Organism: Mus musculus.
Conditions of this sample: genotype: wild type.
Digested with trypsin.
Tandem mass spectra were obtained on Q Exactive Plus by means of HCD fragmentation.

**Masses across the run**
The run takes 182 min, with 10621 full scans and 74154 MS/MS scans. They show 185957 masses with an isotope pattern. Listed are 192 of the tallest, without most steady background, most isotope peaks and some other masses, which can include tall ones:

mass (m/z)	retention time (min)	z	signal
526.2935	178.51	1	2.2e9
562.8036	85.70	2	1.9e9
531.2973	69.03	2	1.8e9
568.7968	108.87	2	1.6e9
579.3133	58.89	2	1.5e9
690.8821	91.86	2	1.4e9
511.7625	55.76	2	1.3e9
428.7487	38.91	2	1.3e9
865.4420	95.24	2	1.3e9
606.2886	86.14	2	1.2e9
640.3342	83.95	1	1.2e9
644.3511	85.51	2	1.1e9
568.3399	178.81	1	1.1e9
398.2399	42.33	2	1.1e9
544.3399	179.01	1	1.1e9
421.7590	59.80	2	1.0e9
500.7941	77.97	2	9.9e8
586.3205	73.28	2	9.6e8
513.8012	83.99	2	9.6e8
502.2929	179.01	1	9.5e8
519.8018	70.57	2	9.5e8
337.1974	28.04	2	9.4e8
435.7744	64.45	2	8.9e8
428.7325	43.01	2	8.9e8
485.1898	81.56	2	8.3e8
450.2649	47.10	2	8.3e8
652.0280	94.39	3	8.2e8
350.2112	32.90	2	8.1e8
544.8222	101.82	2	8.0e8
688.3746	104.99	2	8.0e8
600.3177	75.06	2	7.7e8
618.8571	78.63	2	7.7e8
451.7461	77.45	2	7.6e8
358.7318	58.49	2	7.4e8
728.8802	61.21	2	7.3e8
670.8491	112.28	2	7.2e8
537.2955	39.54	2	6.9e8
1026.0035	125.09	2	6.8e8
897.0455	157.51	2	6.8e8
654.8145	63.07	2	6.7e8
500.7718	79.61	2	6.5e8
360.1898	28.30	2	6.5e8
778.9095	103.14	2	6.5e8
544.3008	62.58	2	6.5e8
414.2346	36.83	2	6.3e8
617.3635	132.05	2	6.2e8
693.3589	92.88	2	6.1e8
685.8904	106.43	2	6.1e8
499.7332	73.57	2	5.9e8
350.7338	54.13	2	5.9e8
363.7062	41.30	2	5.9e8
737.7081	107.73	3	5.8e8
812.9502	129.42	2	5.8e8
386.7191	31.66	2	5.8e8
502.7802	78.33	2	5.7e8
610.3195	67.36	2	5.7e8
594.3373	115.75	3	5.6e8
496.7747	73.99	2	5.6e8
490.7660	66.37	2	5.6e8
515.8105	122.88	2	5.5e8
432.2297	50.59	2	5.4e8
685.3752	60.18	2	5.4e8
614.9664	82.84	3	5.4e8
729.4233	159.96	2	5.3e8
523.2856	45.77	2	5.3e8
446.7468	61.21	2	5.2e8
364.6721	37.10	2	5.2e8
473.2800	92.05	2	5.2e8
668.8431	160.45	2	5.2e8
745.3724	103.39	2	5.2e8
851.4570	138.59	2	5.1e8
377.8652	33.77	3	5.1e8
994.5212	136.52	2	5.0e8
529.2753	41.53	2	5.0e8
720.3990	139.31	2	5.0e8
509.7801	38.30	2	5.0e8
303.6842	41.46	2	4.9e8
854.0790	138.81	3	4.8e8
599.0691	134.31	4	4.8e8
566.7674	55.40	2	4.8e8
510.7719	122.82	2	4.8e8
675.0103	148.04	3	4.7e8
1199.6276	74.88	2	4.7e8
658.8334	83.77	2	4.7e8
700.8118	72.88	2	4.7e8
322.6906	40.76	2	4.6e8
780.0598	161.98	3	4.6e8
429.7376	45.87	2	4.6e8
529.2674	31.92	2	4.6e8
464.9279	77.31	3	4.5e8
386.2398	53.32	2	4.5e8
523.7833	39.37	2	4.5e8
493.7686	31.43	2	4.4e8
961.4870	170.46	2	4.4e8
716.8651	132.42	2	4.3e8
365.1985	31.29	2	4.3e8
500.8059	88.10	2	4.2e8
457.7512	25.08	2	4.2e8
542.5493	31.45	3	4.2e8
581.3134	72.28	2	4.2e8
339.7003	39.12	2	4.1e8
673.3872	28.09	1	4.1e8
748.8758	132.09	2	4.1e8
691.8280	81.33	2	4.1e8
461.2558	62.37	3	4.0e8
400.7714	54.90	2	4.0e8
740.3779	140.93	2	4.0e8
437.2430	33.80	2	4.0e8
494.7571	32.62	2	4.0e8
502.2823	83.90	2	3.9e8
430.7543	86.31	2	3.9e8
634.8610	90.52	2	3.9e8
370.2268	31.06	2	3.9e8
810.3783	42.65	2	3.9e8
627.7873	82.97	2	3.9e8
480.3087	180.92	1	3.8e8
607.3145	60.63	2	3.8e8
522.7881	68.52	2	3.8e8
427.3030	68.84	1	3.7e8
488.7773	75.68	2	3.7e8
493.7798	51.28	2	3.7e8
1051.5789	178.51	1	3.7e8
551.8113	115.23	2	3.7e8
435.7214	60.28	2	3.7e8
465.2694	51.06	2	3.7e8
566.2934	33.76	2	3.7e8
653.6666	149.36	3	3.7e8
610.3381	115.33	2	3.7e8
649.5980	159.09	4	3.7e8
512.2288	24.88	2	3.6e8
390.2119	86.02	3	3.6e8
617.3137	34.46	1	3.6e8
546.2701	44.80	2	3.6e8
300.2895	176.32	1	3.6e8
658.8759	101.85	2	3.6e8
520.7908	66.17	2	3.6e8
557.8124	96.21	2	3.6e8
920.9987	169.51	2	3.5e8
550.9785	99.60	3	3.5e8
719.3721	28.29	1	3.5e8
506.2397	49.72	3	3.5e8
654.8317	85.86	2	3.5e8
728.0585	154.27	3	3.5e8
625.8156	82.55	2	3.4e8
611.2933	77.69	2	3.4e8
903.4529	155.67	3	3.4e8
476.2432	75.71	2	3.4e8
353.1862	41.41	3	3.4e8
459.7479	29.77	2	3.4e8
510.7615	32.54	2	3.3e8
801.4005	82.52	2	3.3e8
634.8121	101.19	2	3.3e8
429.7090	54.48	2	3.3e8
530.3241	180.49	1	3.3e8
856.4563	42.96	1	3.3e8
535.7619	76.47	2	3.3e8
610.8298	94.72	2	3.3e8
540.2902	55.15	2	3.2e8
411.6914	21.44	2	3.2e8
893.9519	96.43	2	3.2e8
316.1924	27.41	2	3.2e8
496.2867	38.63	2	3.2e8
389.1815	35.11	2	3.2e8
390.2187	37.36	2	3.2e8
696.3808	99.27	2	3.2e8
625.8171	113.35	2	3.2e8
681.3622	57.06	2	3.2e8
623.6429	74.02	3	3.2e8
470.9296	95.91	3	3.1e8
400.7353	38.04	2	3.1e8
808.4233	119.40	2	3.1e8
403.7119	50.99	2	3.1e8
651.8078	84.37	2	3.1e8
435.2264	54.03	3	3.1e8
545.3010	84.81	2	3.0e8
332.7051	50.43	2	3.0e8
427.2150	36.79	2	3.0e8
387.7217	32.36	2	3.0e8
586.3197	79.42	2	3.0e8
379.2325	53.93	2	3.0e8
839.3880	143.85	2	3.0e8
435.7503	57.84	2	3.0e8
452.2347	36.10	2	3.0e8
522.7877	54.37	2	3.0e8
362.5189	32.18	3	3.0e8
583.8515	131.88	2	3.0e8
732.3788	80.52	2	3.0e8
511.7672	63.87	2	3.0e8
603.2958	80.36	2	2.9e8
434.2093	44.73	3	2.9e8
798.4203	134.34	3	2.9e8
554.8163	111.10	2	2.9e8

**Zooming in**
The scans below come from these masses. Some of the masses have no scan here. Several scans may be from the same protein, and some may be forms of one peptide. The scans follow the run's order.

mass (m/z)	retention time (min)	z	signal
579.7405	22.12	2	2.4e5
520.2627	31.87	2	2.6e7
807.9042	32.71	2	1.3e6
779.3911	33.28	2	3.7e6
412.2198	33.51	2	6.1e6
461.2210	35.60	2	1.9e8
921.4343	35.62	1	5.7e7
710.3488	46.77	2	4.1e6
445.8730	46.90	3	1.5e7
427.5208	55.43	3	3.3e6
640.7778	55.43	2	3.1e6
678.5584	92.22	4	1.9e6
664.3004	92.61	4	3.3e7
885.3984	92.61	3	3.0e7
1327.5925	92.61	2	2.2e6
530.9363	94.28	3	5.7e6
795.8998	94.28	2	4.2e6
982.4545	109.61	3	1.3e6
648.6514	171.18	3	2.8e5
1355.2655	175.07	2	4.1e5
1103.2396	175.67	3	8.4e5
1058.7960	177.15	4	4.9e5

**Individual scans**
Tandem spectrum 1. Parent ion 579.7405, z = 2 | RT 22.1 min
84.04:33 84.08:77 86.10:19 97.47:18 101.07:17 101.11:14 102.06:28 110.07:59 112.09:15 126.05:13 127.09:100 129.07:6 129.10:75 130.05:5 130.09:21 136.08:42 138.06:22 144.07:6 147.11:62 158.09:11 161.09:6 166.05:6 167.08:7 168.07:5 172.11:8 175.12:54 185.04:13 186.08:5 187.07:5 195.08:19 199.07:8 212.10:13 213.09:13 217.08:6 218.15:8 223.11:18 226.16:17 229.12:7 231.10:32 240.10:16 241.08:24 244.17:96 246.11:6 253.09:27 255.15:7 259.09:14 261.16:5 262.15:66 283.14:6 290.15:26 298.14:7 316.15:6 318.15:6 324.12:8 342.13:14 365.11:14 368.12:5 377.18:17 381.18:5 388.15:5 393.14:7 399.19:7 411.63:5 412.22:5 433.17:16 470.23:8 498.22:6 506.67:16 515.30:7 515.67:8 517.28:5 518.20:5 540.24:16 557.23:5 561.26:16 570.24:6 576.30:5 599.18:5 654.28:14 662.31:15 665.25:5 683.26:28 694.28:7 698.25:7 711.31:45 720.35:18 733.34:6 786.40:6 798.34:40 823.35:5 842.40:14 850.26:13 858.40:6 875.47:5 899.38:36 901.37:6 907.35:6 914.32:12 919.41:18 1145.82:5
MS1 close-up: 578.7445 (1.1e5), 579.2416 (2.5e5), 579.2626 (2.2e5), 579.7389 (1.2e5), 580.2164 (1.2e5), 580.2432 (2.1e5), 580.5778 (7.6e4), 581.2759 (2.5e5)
Peptide: EETSGNYDSR isolated at M+1
P(correct): 99%
Alternative assignments: none
From: Protein diaphanous homolog 1 (Diaph1, O08808)
Ions assigned:
84.04	imm E-18
102.06	a1
112.09	imm R-17
136.08	imm Y
158.09	y1-17
175.12	y1
231.10	a2
241.08	b2-18
246.11	internal TSG
259.09	b2
262.15	y2
342.13	b3-18
377.18	y3
393.14	internal NYD
540.24	y4
654.28	y5
694.28	y6-17
711.31	y6
798.34	y7
899.38	y8

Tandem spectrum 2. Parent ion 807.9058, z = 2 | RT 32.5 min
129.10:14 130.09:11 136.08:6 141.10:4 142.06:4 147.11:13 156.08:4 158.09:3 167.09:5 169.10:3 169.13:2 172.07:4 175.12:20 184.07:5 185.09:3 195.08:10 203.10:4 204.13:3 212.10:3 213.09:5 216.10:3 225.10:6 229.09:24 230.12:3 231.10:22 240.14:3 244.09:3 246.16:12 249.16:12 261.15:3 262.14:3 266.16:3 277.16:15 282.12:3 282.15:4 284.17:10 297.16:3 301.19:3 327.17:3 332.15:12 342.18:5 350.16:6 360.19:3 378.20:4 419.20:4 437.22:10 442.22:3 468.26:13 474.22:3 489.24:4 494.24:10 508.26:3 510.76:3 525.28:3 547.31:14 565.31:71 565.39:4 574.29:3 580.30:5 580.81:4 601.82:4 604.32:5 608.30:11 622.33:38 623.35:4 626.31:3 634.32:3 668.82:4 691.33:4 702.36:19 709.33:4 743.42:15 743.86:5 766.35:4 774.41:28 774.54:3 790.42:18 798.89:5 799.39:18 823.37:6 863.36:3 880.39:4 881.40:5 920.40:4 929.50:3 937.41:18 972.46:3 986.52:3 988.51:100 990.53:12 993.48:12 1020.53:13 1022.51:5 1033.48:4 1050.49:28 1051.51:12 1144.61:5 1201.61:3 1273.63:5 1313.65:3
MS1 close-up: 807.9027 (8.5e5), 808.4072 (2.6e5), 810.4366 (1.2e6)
Peptide: [+57.0215]-GNIETNHNLPPSHK
P(correct): 70%
Alternative assignments: none
From: Isocitrate dehydrogenase [NAD] subunit gamma 1, mitochondrial (Idh3g, P70404), if the peptide is right
Ions assigned:
129.10	y1-18
130.09	y1-17
147.11	y1
229.09	b2
266.16	y2-18
282.15	internal PPS
284.17	y2
342.18	b3
419.20	internal PPSH
468.26	y4
547.31	y5-18
565.31	y5
574.29	b10^2+
774.41	y7-18
798.89	prec-18^2+
799.39	prec-17^2+
823.37	b7
920.40	b8-17
929.50	y8
937.41	b8
1033.48	b9-17
1050.49	b9
1144.61	y10
1273.63	y11

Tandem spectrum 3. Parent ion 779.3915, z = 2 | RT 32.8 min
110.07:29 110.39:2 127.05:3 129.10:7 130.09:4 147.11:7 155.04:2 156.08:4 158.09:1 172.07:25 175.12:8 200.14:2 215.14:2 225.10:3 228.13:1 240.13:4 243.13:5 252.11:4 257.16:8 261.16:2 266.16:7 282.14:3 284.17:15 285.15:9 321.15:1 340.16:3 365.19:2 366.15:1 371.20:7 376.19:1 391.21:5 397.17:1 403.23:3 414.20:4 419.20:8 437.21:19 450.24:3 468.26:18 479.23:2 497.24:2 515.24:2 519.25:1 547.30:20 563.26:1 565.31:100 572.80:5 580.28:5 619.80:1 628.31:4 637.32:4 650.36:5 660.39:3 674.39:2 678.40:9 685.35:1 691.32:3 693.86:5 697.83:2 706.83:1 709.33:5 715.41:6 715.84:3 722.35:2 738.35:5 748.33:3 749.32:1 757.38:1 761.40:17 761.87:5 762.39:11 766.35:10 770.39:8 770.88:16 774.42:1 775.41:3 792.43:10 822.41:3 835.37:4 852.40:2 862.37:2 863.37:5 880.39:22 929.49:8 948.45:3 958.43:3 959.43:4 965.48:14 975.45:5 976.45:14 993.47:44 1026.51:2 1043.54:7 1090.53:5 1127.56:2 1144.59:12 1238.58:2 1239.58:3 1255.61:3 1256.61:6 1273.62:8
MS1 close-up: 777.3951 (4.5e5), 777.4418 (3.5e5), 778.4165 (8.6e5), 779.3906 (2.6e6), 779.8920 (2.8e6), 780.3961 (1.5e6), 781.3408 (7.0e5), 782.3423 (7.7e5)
Peptide: GNIETNHNLPPSHK
P(correct): 99%
Alternative assignments: none
From: Isocitrate dehydrogenase [NAD] subunit gamma 1, mitochondrial (Idh3g, P70404)
Ions assigned:
110.07	imm H
129.10	y1-18
130.09	y1-17
147.11	y1
155.04	b2-17
172.07	b2
200.14	internal NI-28
215.14	internal IE-28
225.10	internal SH
228.13	internal NI
243.13	internal IE
252.11	internal NH
257.16	a3
266.16	y2-18
282.14	internal PPS
284.17	y2
285.15	b3
365.19	internal HNL
366.15	internal NHN
371.20	y3
397.17	b4-17
414.20	b4
419.20	internal PPSH
450.24	y4-18
468.26	y4
479.23	internal NHNL
497.24	b9^2+
515.24	b5
547.30	y5-18
565.31	y5
572.80	y10^2+
628.31	y11-18^2+
637.32	y11^2+
660.39	y6-18
678.40	y6
685.35	y12-17^2+
693.86	y12^2+
697.83	b13-17^2+
738.35	a7
748.33	b7-18
749.32	b7-17
766.35	b7
770.39	prec-18^2+
770.88	prec-17^2+
774.42	y7-18
775.41	y7-17
792.43	y7
852.40	a8
862.37	b8-18
863.37	b8-17
880.39	b8
929.49	y8
965.48	a9
975.45	b9-18
976.45	b9-17
993.47	b9
1026.51	y9-17
1043.54	y9
1090.53	b10
1127.56	y10-17
1144.59	y10
1255.61	y11-18
1256.61	b12-18
1273.62	y11

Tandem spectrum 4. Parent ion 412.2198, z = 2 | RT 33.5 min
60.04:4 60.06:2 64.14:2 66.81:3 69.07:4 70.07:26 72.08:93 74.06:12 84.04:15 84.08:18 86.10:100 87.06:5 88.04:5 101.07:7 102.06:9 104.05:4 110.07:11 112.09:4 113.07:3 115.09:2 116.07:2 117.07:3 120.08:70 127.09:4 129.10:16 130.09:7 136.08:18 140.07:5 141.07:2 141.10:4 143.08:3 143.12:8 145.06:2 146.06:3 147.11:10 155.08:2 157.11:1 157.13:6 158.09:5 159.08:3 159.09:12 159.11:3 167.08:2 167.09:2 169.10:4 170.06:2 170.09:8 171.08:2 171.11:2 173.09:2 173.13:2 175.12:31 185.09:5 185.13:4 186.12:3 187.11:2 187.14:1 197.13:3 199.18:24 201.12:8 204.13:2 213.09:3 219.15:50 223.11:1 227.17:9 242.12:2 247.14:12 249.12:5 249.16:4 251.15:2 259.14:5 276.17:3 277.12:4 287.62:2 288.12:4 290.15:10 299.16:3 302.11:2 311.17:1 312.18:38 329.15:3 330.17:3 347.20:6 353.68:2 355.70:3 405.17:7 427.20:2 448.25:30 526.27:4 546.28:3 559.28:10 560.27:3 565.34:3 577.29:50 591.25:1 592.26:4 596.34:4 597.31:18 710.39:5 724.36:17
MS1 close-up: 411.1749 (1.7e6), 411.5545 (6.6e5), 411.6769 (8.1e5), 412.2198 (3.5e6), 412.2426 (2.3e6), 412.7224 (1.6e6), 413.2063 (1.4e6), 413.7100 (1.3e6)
Peptide: VFETATR
P(correct): 99%
Alternative assignments: none
From: Isocitrate dehydrogenase [NAD] subunit gamma 1, mitochondrial (Idh3g, P70404) (or a close relative)
Ions assigned:
72.08	imm V
74.06	imm T
84.04	imm E-18
102.06	imm E
112.09	imm R-17
120.08	imm F
155.08	internal TA-18
157.11	y1-18
158.09	y1-17
173.09	internal TA
175.12	y1
219.15	a2
247.14	b2
249.12	internal FE-28
259.14	y2-17
276.17	y2
277.12	internal FE
330.17	y3-17
347.20	y3
353.68	y6-18^2+
448.25	y4
559.28	y5-18
577.29	y5
724.36	y6

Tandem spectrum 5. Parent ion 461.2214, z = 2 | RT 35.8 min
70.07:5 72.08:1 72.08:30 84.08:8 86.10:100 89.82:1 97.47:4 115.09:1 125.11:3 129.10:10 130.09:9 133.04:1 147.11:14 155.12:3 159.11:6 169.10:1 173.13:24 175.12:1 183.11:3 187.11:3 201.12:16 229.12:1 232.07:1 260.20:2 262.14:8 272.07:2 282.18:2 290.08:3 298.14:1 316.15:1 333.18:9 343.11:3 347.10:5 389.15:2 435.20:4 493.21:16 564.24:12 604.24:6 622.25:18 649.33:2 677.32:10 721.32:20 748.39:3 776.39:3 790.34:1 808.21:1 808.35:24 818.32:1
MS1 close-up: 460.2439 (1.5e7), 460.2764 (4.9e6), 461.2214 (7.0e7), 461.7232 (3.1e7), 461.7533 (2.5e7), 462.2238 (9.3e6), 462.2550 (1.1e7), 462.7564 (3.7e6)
Peptide: LSVEC[+57.0215]AN[+0.9840]K
P(correct): 99%
Alternative assignments: none
From: Synaptophysin (Syp, Q62277)
Ions assigned:
72.08	imm V
84.08	imm K-17
86.10	imm L/I
129.10	y1-18
130.09	y1-17
133.04	imm C(cam)
147.11	y1
159.11	internal SV-28
169.10	internal SV-18
173.13	a2
183.11	b2-18
187.11	internal SV
201.12	b2
229.12	internal VE
232.07	internal C[+57.0215]A
262.14	y2
272.07	internal EC[+57.0215]-18
282.18	b3-18
290.08	internal EC[+57.0215]
316.15	y3-17
333.18	y3
347.10	internal C[+57.0215]AN[+0.9840]
389.15	internal VEC[+57.0215]
493.21	y4
604.24	y5-18
622.25	y5
721.32	y6
790.34	y7-18
808.35	y7

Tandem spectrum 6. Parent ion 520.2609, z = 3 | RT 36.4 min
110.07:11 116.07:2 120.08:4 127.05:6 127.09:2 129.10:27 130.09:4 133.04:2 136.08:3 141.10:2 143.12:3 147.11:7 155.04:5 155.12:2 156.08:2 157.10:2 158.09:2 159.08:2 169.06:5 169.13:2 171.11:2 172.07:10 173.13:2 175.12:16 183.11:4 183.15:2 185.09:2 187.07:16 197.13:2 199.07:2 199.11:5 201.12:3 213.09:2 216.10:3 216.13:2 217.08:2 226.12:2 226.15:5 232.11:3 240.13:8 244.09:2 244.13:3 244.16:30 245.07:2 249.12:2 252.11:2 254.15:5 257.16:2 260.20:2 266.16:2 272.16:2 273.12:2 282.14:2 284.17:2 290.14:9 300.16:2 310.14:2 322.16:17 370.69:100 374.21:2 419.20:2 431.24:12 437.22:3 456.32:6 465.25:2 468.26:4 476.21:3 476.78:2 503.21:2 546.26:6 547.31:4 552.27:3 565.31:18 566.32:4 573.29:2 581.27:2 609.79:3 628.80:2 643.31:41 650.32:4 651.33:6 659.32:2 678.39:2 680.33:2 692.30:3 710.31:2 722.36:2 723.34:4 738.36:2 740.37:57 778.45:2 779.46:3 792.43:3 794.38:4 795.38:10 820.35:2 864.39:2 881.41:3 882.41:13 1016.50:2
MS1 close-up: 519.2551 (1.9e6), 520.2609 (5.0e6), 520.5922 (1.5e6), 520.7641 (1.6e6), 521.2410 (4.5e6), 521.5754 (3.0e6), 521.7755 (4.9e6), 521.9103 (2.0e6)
Compared with scan 3, this peptide measures about 0.99 Da heavier. Recurring here: that scan's b2, y1, y2, y4, y5, y6 and y7. Shifted by that mass, divided by the ion's charge: scan 3's y10^2+ to 573.29.
Peptide: GNIETN[+0.9840]HNLPPSHK
P(correct): 80%
Alternative assignments: GNIETNHNLPPSHK isolated at M+1, probability 5%
The 1 Da shift has two readings: isotope or deamidation.
From: Isocitrate dehydrogenase [NAD] subunit gamma 1, mitochondrial (Idh3g, P70404)
Ions assigned for the first candidate:
110.07	imm H
129.10	y1-18
130.09	y1-17
147.11	y1
155.04	b2-17
172.07	b2
226.12	y4-17^2+
257.16	a3
266.16	y2-18
284.17	y2
465.25	y8^2+
468.26	y4
546.26	b10^2+
565.31	y5
573.29	y10^2+
628.80	y11-18^2+
678.39	y6
792.43	y7

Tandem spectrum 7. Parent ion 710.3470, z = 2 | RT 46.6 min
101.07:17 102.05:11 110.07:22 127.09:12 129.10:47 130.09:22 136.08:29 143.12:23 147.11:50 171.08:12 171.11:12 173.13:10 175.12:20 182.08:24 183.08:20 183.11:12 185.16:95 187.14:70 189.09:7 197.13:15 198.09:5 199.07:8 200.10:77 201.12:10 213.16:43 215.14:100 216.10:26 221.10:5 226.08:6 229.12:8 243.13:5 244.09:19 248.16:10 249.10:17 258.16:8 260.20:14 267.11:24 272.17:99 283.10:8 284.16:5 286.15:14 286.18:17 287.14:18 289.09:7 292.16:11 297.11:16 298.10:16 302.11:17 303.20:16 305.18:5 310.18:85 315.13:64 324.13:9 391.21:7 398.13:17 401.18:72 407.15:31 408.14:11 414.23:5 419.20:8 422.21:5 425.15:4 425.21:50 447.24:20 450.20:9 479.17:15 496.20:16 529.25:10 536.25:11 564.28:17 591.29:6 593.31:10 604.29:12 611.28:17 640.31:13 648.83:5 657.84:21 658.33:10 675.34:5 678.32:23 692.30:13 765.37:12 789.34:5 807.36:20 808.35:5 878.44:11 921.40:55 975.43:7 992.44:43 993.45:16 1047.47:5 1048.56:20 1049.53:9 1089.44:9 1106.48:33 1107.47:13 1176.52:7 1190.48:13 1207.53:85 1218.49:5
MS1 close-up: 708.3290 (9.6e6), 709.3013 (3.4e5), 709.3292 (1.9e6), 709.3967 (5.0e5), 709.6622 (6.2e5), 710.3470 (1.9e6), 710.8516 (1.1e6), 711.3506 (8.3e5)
Peptide: VITNANENYEPR
P(correct): 99%
Alternative assignments: none
From: Complement C1q subcomponent subunit B (C1qb, P14106)
Ions assigned:
102.05	imm E
136.08	imm Y
175.12	y1
185.16	a2
213.16	b2
272.17	y2
287.14	internal TNA
315.13	internal ANE
401.18	internal TNAN
407.15	internal ENY
564.28	y4
678.32	y5
807.36	y6
921.40	y7
992.44	y8
1106.48	y9
1207.53	y10

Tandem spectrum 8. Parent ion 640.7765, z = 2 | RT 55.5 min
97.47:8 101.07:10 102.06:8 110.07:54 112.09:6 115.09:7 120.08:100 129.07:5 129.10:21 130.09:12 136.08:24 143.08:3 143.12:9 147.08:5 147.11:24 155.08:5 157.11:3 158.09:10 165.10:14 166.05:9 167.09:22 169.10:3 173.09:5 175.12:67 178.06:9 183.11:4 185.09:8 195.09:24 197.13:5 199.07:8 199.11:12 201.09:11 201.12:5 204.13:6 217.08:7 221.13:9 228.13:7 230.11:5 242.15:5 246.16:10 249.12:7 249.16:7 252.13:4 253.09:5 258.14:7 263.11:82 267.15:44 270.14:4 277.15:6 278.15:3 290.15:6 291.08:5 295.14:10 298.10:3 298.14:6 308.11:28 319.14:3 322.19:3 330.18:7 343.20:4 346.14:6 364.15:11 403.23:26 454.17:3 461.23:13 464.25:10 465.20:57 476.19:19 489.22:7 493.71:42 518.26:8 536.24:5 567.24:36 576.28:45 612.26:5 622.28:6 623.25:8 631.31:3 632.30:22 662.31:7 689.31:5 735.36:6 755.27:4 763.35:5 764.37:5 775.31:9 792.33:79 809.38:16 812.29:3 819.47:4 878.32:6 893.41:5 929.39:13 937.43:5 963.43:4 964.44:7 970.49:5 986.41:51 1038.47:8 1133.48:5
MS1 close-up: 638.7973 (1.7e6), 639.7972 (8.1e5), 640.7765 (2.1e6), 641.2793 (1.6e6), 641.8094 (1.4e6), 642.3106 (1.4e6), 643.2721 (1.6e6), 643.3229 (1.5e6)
Peptide: FFGHC[+57.0215]NDLDR
P(correct): 99%
Alternative assignments: none
From: COX assembly mitochondrial protein 2 homolog (Cmc2, Q8K199)
Ions assigned:
110.07	imm H
112.09	imm R-17
120.08	imm F
157.11	y1-18
158.09	y1-17
167.09	internal GH-28
175.12	y1
195.09	internal GH
267.15	a2
290.15	y2
295.14	b2
298.10	internal HC[+57.0215]
403.23	y3
461.23	a4
465.20	y7^2+
489.22	b4
493.71	y8^2+
518.26	y4
567.24	y9^2+
632.30	y5
792.33	y6
878.32	b7
929.39	y7
986.41	y8
1133.48	y9

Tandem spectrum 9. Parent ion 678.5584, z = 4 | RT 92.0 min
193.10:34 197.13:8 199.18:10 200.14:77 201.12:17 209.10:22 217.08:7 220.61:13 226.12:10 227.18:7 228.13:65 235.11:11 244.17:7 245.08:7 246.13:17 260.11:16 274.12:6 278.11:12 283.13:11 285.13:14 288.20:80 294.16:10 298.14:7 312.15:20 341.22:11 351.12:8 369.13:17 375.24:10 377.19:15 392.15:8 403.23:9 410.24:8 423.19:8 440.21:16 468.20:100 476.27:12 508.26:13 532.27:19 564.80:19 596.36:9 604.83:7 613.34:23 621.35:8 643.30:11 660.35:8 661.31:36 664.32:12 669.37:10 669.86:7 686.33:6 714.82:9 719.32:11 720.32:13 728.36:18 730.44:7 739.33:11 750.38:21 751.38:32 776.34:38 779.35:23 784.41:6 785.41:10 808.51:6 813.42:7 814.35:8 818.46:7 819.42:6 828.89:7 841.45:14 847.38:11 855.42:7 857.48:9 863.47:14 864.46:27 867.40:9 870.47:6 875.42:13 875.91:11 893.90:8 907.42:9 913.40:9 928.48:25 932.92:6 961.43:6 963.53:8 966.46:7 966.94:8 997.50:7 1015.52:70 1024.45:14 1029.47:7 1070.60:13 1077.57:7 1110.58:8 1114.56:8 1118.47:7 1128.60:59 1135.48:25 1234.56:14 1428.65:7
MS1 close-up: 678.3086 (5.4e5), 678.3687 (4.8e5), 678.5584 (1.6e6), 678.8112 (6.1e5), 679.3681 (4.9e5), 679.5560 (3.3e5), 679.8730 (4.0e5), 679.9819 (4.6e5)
Peptide: HAC[+57.0215]VPVDFEEVH[+57.0215]VSSNADEEDIR
P(correct): 85%
Alternative assignments: none
From: Isocitrate dehydrogenase [NAD] subunit gamma 1, mitochondrial (Idh3g, P70404)
Ions assigned:
209.10	b2
274.12	b5-18^2+
283.13	b5^2+
288.20	y2
312.15	internal PVD
351.12	b3-18
369.13	b3
403.23	y3
440.21	a4
468.20	b4
532.27	y4
643.30	y5-18
661.31	y5
664.32	b6
714.82	y12^2+
739.33	b12^2+
776.34	y6
779.35	b7
847.38	y7
875.91	b15^2+
932.92	b16^2+
961.43	y8
966.94	y16^2+
1024.45	y17^2+
1118.47	y10-17
1135.48	y10
1234.56	y11
1428.65	y12

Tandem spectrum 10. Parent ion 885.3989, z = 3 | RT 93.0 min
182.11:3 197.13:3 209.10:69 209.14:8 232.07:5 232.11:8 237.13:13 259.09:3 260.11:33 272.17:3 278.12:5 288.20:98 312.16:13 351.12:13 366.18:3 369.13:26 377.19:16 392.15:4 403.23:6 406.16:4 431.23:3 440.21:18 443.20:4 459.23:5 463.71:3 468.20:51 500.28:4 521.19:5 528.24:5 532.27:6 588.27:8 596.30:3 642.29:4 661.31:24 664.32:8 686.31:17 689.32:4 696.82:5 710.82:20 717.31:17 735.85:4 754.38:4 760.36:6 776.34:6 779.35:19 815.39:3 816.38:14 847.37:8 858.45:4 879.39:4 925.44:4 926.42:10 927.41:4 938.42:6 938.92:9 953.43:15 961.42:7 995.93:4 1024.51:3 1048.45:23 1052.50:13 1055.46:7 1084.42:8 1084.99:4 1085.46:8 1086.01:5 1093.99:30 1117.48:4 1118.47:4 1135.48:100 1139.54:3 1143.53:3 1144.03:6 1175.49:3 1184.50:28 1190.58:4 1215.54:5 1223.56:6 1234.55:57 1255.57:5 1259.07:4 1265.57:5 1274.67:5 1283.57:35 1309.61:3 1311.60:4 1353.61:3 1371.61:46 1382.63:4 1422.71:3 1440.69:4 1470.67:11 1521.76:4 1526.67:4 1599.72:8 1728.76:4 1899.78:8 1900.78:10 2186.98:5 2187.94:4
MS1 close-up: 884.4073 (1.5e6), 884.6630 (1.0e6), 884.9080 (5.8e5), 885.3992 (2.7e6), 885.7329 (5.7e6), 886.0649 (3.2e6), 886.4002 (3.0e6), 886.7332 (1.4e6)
Compared with scan 9, this peptide measures about 57.03 Da lighter. Recurring here: that scan's y3, y4, y5, y6, y7, y8, y10 and y11. Shifted by that mass, divided by the ion's charge: scan 9's b12^2+ to 710.82, y12 to 1371.61, y12^2+ to 686.31, y16^2+ to 938.42, y17^2+ to 995.93.
Peptide: HAC[+57.0215]VPVDFEEVHVSSNADEEDIR
P(correct): 99%
Alternative assignments: none
From: Isocitrate dehydrogenase [NAD] subunit gamma 1, mitochondrial (Idh3g, P70404)
Ions assigned:
197.13	internal VP
209.10	b2
209.14	internal VH-28
232.07	internal AC[+57.0215]
237.13	internal VH
259.09	internal EE
288.20	y2
312.16	internal PVD
351.12	b3-18
366.18	internal EVH
369.13	b3
392.15	internal DFE
403.23	y3
406.16	internal FEE
440.21	a4
459.23	internal PVDF
463.71	b8^2+
468.20	b4
521.19	internal DFEE
528.24	b9^2+
532.27	y4
588.27	internal PVDFE
642.29	b11^2+
661.31	y5
664.32	b6
686.31	y12^2+
710.82	b12^2+
717.31	internal PVDFEE
735.85	y13^2+
760.36	b13^2+
776.34	y6
779.35	b7
847.37	y7
879.39	prec-18^3+
926.42	b8
938.42	y16^2+
938.92	y16^2+ isotope
961.42	y8
995.93	y17^2+
1048.45	y9
1055.46	b9
1084.99	y19-18^2+
1093.99	y19^2+
1117.48	y10-18
1118.47	y10-18 isotope
1135.48	y10
1143.53	y20^2+
1144.03	y20^2+ isotope
1175.49	b21-17^2+
1184.50	b10
1234.55	y11
1255.57	a11
1259.07	y22^2+
1265.57	b11-18
1283.57	b11
1353.61	y12-18
1371.61	y12
1470.67	y13
1599.72	y14
1728.76	y15
2186.98	y19

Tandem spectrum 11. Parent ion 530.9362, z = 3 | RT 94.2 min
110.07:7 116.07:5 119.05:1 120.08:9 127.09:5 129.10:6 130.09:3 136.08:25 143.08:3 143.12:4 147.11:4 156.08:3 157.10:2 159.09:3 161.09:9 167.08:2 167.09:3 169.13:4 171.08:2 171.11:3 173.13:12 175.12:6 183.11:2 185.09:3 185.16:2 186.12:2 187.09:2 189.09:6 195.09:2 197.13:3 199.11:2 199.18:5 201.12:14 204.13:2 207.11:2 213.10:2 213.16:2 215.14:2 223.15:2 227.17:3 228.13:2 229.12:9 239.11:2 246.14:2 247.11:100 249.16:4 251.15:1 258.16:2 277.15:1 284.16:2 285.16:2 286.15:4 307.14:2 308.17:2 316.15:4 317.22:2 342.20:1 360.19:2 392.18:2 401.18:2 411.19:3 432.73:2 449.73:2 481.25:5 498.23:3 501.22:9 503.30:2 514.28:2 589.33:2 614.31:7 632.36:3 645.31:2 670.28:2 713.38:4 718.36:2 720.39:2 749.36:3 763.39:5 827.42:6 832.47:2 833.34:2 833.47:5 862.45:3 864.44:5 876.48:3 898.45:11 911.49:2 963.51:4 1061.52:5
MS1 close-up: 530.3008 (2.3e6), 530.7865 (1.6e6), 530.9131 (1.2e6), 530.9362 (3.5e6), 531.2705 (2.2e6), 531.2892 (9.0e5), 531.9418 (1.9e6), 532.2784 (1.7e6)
Peptide: TSLDLYANVIH[+57.0215]C[+57.0215]K
P(correct): 90%
Alternative assignments: none
From: Isocitrate dehydrogenase [NAD] subunit gamma 1, mitochondrial (Idh3g, P70404)
Ions assigned:
110.07	imm H
129.10	y1-18
130.09	y1-17
136.08	imm Y
147.11	y1
161.09	a2
171.08	b2-18
189.09	b2
284.16	b3-18
285.16	internal ANV
307.14	y2
316.15	internal SLD
342.20	internal LDL
449.73	y7^2+
501.22	y3
614.31	y4
645.31	y10^2+
713.38	y5
827.42	y6
898.45	y7
1061.52	y8

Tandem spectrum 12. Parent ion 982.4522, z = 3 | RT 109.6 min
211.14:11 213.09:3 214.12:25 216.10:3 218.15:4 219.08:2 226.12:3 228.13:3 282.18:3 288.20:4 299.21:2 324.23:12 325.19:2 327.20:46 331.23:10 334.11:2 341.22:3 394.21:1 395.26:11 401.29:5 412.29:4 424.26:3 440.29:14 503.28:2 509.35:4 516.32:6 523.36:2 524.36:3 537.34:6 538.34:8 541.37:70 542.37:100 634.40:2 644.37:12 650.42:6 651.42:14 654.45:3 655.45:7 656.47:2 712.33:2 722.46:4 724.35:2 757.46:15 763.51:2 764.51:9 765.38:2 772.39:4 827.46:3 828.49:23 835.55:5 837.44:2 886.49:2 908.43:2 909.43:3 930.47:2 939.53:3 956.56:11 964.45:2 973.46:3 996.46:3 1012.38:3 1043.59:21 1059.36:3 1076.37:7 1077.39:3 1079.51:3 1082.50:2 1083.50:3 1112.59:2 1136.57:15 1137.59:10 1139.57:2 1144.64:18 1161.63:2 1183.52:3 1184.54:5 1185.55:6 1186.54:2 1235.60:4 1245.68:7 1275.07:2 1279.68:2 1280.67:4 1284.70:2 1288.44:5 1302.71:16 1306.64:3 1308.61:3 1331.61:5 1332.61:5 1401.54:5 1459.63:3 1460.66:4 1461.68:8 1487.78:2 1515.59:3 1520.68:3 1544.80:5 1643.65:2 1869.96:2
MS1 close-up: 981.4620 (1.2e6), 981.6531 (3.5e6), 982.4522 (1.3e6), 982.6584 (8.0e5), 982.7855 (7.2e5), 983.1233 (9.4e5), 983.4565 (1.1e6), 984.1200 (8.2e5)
Peptide: SMDNENM[+15.9949]HTPDIGGQGTTSQAIQDIIR
P(correct): 98%
Alternative assignments: none
From: Isocitrate dehydrogenase [NAD] subunit gamma 1, mitochondrial (Idh3g, P70404)
Ions assigned:
219.08	b2
228.13	internal IGG
288.20	y2
334.11	b3
401.29	y3
516.32	y4
644.37	y5
757.46	y6
828.49	y7
939.53	y8-17
956.56	y8
1012.38	b9-64
1043.59	y9
1059.36	b9-17
1076.37	b9
1144.64	y10
1245.68	y11
1284.70	y12-18
1302.71	y12
1306.64	y24^2+
1401.54	b12
1487.78	y14
1515.59	b14
1544.80	y15
1643.65	b15
1869.96	y18

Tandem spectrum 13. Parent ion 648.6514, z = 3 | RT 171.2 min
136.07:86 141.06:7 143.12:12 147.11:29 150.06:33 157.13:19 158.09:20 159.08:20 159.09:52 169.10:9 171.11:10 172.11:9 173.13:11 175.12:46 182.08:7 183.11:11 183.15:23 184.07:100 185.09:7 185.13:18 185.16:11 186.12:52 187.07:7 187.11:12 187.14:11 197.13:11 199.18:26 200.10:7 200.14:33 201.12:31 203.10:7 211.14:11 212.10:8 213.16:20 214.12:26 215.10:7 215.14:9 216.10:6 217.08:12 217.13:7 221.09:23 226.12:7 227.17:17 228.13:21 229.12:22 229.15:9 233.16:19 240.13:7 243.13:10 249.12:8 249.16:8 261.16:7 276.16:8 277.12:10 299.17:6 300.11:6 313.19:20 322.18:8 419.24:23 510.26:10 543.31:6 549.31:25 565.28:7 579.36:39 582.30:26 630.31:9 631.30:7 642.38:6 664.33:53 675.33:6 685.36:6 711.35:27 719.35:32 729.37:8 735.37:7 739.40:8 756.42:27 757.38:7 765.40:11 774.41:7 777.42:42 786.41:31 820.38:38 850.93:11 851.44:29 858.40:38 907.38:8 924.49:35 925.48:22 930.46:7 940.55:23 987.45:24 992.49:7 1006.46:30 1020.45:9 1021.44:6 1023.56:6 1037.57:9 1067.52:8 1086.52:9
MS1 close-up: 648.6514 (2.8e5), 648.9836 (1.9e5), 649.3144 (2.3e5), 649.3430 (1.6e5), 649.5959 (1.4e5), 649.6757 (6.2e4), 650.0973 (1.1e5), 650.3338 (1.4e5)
Peptide: TESALNIEVEFEYPFR
P(correct): 99%
Alternative assignments: none
From: Synaptophysin (Syp, Q62277)
Ions assigned:
136.07	imm Y
158.09	y1-17
175.12	y1
203.10	a2
300.11	b3-18
322.18	y2
419.24	y3
565.28	y4-17
582.30	y4
711.35	y5
729.37	b7
858.40	b8
987.45	y7
1086.52	b10

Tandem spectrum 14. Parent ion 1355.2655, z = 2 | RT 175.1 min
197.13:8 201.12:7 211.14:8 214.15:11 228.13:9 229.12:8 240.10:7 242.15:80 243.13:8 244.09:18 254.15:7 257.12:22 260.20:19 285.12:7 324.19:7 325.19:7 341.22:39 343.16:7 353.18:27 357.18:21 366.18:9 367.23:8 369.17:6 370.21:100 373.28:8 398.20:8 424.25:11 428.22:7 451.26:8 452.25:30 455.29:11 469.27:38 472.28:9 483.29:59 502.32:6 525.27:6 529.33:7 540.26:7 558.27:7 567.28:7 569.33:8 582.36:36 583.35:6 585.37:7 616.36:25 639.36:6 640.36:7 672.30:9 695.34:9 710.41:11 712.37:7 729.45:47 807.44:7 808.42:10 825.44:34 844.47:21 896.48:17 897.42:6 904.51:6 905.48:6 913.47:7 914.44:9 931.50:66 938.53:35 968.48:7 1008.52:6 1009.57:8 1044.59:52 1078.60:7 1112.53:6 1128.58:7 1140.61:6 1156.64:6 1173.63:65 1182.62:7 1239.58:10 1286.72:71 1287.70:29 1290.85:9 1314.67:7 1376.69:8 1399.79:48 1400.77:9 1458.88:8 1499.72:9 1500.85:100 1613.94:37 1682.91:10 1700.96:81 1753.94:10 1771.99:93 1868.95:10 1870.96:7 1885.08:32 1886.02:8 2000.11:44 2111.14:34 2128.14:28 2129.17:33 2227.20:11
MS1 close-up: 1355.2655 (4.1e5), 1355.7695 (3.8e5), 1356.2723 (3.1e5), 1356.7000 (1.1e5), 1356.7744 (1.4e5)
Peptide: IQQLVQDIASLTLLEISDLNELLK
P(correct): 99%
Alternative assignments: none
From: Large ribosomal subunit protein bL12m (Mrpl12, Q9DB15)
Ions assigned:
201.12	internal SL
214.15	a2
228.13	internal VQ
229.12	internal DI
242.15	b2
243.13	internal LE
244.09	internal QD
257.12	internal QQ
260.20	y2
341.22	internal QLV
343.16	internal VQD
353.18	b3-17
357.18	internal QDI
370.21	b3
373.28	y3
455.29	a4
469.27	internal QQLV
483.29	b4
502.32	y4
582.36	b5
616.36	y5
710.41	b6
729.45	y6
807.44	b7-18
808.42	b7-17
825.44	b7
844.47	y7
931.50	y8
938.53	b8
1009.57	b9
1044.59	y9
1173.63	y10
1286.72	y11
1399.79	y12
1500.85	y13
1613.94	y14
1700.96	y15
1771.99	y16
1885.08	y17
2000.11	y18
2111.14	y19-17
2128.14	y19

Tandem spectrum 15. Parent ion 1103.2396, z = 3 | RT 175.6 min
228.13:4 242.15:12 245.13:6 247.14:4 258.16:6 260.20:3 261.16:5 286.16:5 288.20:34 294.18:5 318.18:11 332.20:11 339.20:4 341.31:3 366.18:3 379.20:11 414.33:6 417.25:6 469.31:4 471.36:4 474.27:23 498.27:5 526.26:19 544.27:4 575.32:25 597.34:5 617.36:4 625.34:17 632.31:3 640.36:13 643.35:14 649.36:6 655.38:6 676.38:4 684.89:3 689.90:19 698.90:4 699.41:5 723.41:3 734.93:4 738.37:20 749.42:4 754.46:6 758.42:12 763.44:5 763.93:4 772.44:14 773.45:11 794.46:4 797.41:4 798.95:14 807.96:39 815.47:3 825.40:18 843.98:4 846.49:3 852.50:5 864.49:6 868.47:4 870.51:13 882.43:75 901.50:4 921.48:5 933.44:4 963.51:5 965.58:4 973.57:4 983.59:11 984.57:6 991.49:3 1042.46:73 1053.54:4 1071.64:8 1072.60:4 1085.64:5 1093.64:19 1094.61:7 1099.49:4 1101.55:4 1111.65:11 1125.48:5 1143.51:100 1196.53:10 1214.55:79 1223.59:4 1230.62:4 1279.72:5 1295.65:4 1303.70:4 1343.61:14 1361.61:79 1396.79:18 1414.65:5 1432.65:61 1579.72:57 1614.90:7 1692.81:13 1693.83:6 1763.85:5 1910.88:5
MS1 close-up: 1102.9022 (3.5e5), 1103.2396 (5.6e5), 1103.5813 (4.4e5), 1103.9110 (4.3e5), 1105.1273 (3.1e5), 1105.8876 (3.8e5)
Peptide: EPLGFVKVLQWVFAIFAFATC[+57.0215]GSYTGELR isolated at M+1
P(correct): 99%
Alternative assignments: none
From: Synaptophysin (Syp, Q62277)
Ions assigned:
242.15	internal LQ
247.14	internal FV
258.16	internal WV-28
261.16	internal IF
286.16	internal WV
288.20	y2
318.18	internal LGF
332.20	internal FAI
366.18	internal FAF
379.20	b4-18
417.25	y3
469.31	internal KVLQ
474.27	y4
526.26	b5-18
544.27	b5
575.32	y5
625.34	b6-18
640.36	b11-18^2+
643.35	b6
649.36	b11^2+
689.90	b12-18^2+
698.90	b12^2+
738.37	y6
763.44	b13-18^2+
763.93	b13-17^2+
772.44	b13^2+
798.95	b14-18^2+
807.96	b14^2+
825.40	y7
852.50	b8-18
864.49	b15^2+
870.51	b8
882.43	y8
965.58	b9-18
983.59	b9
1042.46	y9
1093.64	b10-18
1094.61	b10-17
1111.65	b10
1125.48	y10-18
1143.51	y10
1196.53	y11-18
1214.55	y11
1279.72	b11-18
1343.61	y12-18
1361.61	y12
1396.79	b12
1414.65	y13-18
1432.65	y13
1579.72	y14
1614.90	b14
1692.81	y15
1763.85	y16
1910.88	y17

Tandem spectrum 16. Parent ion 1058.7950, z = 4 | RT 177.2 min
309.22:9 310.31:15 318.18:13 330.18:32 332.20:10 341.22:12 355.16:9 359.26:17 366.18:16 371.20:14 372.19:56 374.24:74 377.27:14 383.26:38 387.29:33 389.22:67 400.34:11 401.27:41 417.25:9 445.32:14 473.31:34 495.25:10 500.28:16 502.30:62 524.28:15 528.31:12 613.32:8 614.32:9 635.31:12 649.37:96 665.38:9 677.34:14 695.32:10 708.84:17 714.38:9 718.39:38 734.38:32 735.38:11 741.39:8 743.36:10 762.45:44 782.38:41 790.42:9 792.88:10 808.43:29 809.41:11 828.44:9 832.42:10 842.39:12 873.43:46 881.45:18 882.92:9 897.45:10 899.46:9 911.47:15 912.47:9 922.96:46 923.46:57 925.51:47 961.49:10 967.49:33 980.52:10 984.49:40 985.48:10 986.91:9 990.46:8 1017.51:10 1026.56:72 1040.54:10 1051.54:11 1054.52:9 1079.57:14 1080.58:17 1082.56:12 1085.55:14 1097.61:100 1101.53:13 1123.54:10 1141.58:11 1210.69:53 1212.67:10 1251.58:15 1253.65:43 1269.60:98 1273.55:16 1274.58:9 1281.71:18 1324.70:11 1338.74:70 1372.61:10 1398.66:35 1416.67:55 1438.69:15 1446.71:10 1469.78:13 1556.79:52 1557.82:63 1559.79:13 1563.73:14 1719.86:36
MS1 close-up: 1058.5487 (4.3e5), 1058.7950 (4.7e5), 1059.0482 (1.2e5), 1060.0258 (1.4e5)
Peptide: IFLVGDYSSSAEFFVTVAVFAFLYSMGALATYIFLQNK isolated at M+2
P(correct): 99%
Alternative assignments: none
From: Synaptophysin (Syp, Q62277)
Ions assigned:
318.18	internal AVF
332.20	internal AFL
366.18	internal FAF
371.20	y3-18
372.19	y3-17
374.24	b3
389.22	y3
417.25	internal FLVG
445.32	a4
473.31	b4
502.30	y4
649.37	y5
762.45	y6
790.42	b7-18
808.43	b7
925.51	y7
1017.51	y18-17^2+
1026.56	y8
1079.57	y9-18
1080.58	y9-17
1097.61	y9
1210.69	y10
1251.58	b12-18
1269.60	b12
1281.71	y11
1338.74	y12
1398.66	b13-18
1416.67	b13
1469.78	y13
1556.79	y14
1563.73	b14
1719.86	y15

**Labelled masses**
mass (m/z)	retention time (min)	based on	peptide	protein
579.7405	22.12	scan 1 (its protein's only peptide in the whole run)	EETSGNYDSR isolated at M+1	Diaph1 (rests on one peptide)
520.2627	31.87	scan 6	GNIETN[+0.9840]HNLPPSHK (uncertain)	Idh3g
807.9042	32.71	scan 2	[+57.0215]-GNIETNHNLPPSHK (uncertain)	Idh3g, if the peptide is right
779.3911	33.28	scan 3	GNIETNHNLPPSHK	Idh3g
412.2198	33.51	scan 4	VFETATR	Idh3g (or a close relative)
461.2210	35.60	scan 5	LSVEC[+57.0215]AN[+0.9840]K	Syp
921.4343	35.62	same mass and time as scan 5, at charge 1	LSVEC[+57.0215]AN[+0.9840]K	Syp
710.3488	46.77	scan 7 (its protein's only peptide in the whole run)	VITNANENYEPR	C1qb (rests on one peptide)
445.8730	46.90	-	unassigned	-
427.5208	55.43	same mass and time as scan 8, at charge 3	FFGHC[+57.0215]NDLDR	Cmc2
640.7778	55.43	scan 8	FFGHC[+57.0215]NDLDR	Cmc2
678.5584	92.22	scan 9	HAC[+57.0215]VPVDFEEVH[+57.0215]VSSNADEEDIR	Idh3g
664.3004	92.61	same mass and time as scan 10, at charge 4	HAC[+57.0215]VPVDFEEVHVSSNADEEDIR	Idh3g
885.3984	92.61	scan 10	HAC[+57.0215]VPVDFEEVHVSSNADEEDIR	Idh3g
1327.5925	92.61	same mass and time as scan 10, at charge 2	HAC[+57.0215]VPVDFEEVHVSSNADEEDIR	Idh3g
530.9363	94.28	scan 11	TSLDLYANVIH[+57.0215]C[+57.0215]K	Idh3g
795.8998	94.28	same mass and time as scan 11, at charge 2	TSLDLYANVIH[+57.0215]C[+57.0215]K	Idh3g
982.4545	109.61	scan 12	SMDNENM[+15.9949]HTPDIGGQGTTSQAIQDIIR	Idh3g
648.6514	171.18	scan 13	TESALNIEVEFEYPFR	Syp
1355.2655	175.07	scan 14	IQQLVQDIASLTLLEISDLNELLK	Mrpl12
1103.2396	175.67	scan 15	EPLGFVKVLQWVFAIFAFATC[+57.0215]GSYTGELR isolated at M+1	Syp
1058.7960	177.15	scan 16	IFLVGDYSSSAEFFVTVAVFAFLYSMGALATYIFLQNK isolated at M+2	Syp

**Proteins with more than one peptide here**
- Scans 3, 4, 6, 9, 10, 11 and 12: 5 peptides of Isocitrate dehydrogenase [NAD] subunit gamma 1, mitochondrial (Idh3g, P70404). These scans cover residues 79-101, 116-129, 137-149, 305-311 and 355-381 of its 393 residues. 1 of the peptides could also come from a close relative. Scan 2 may belong here too.
- Scans 5, 13, 15 and 16: 4 peptides of Synaptophysin (Syp, Q62277). These scans cover residues 24-76 and 95-132 of its 314 residues.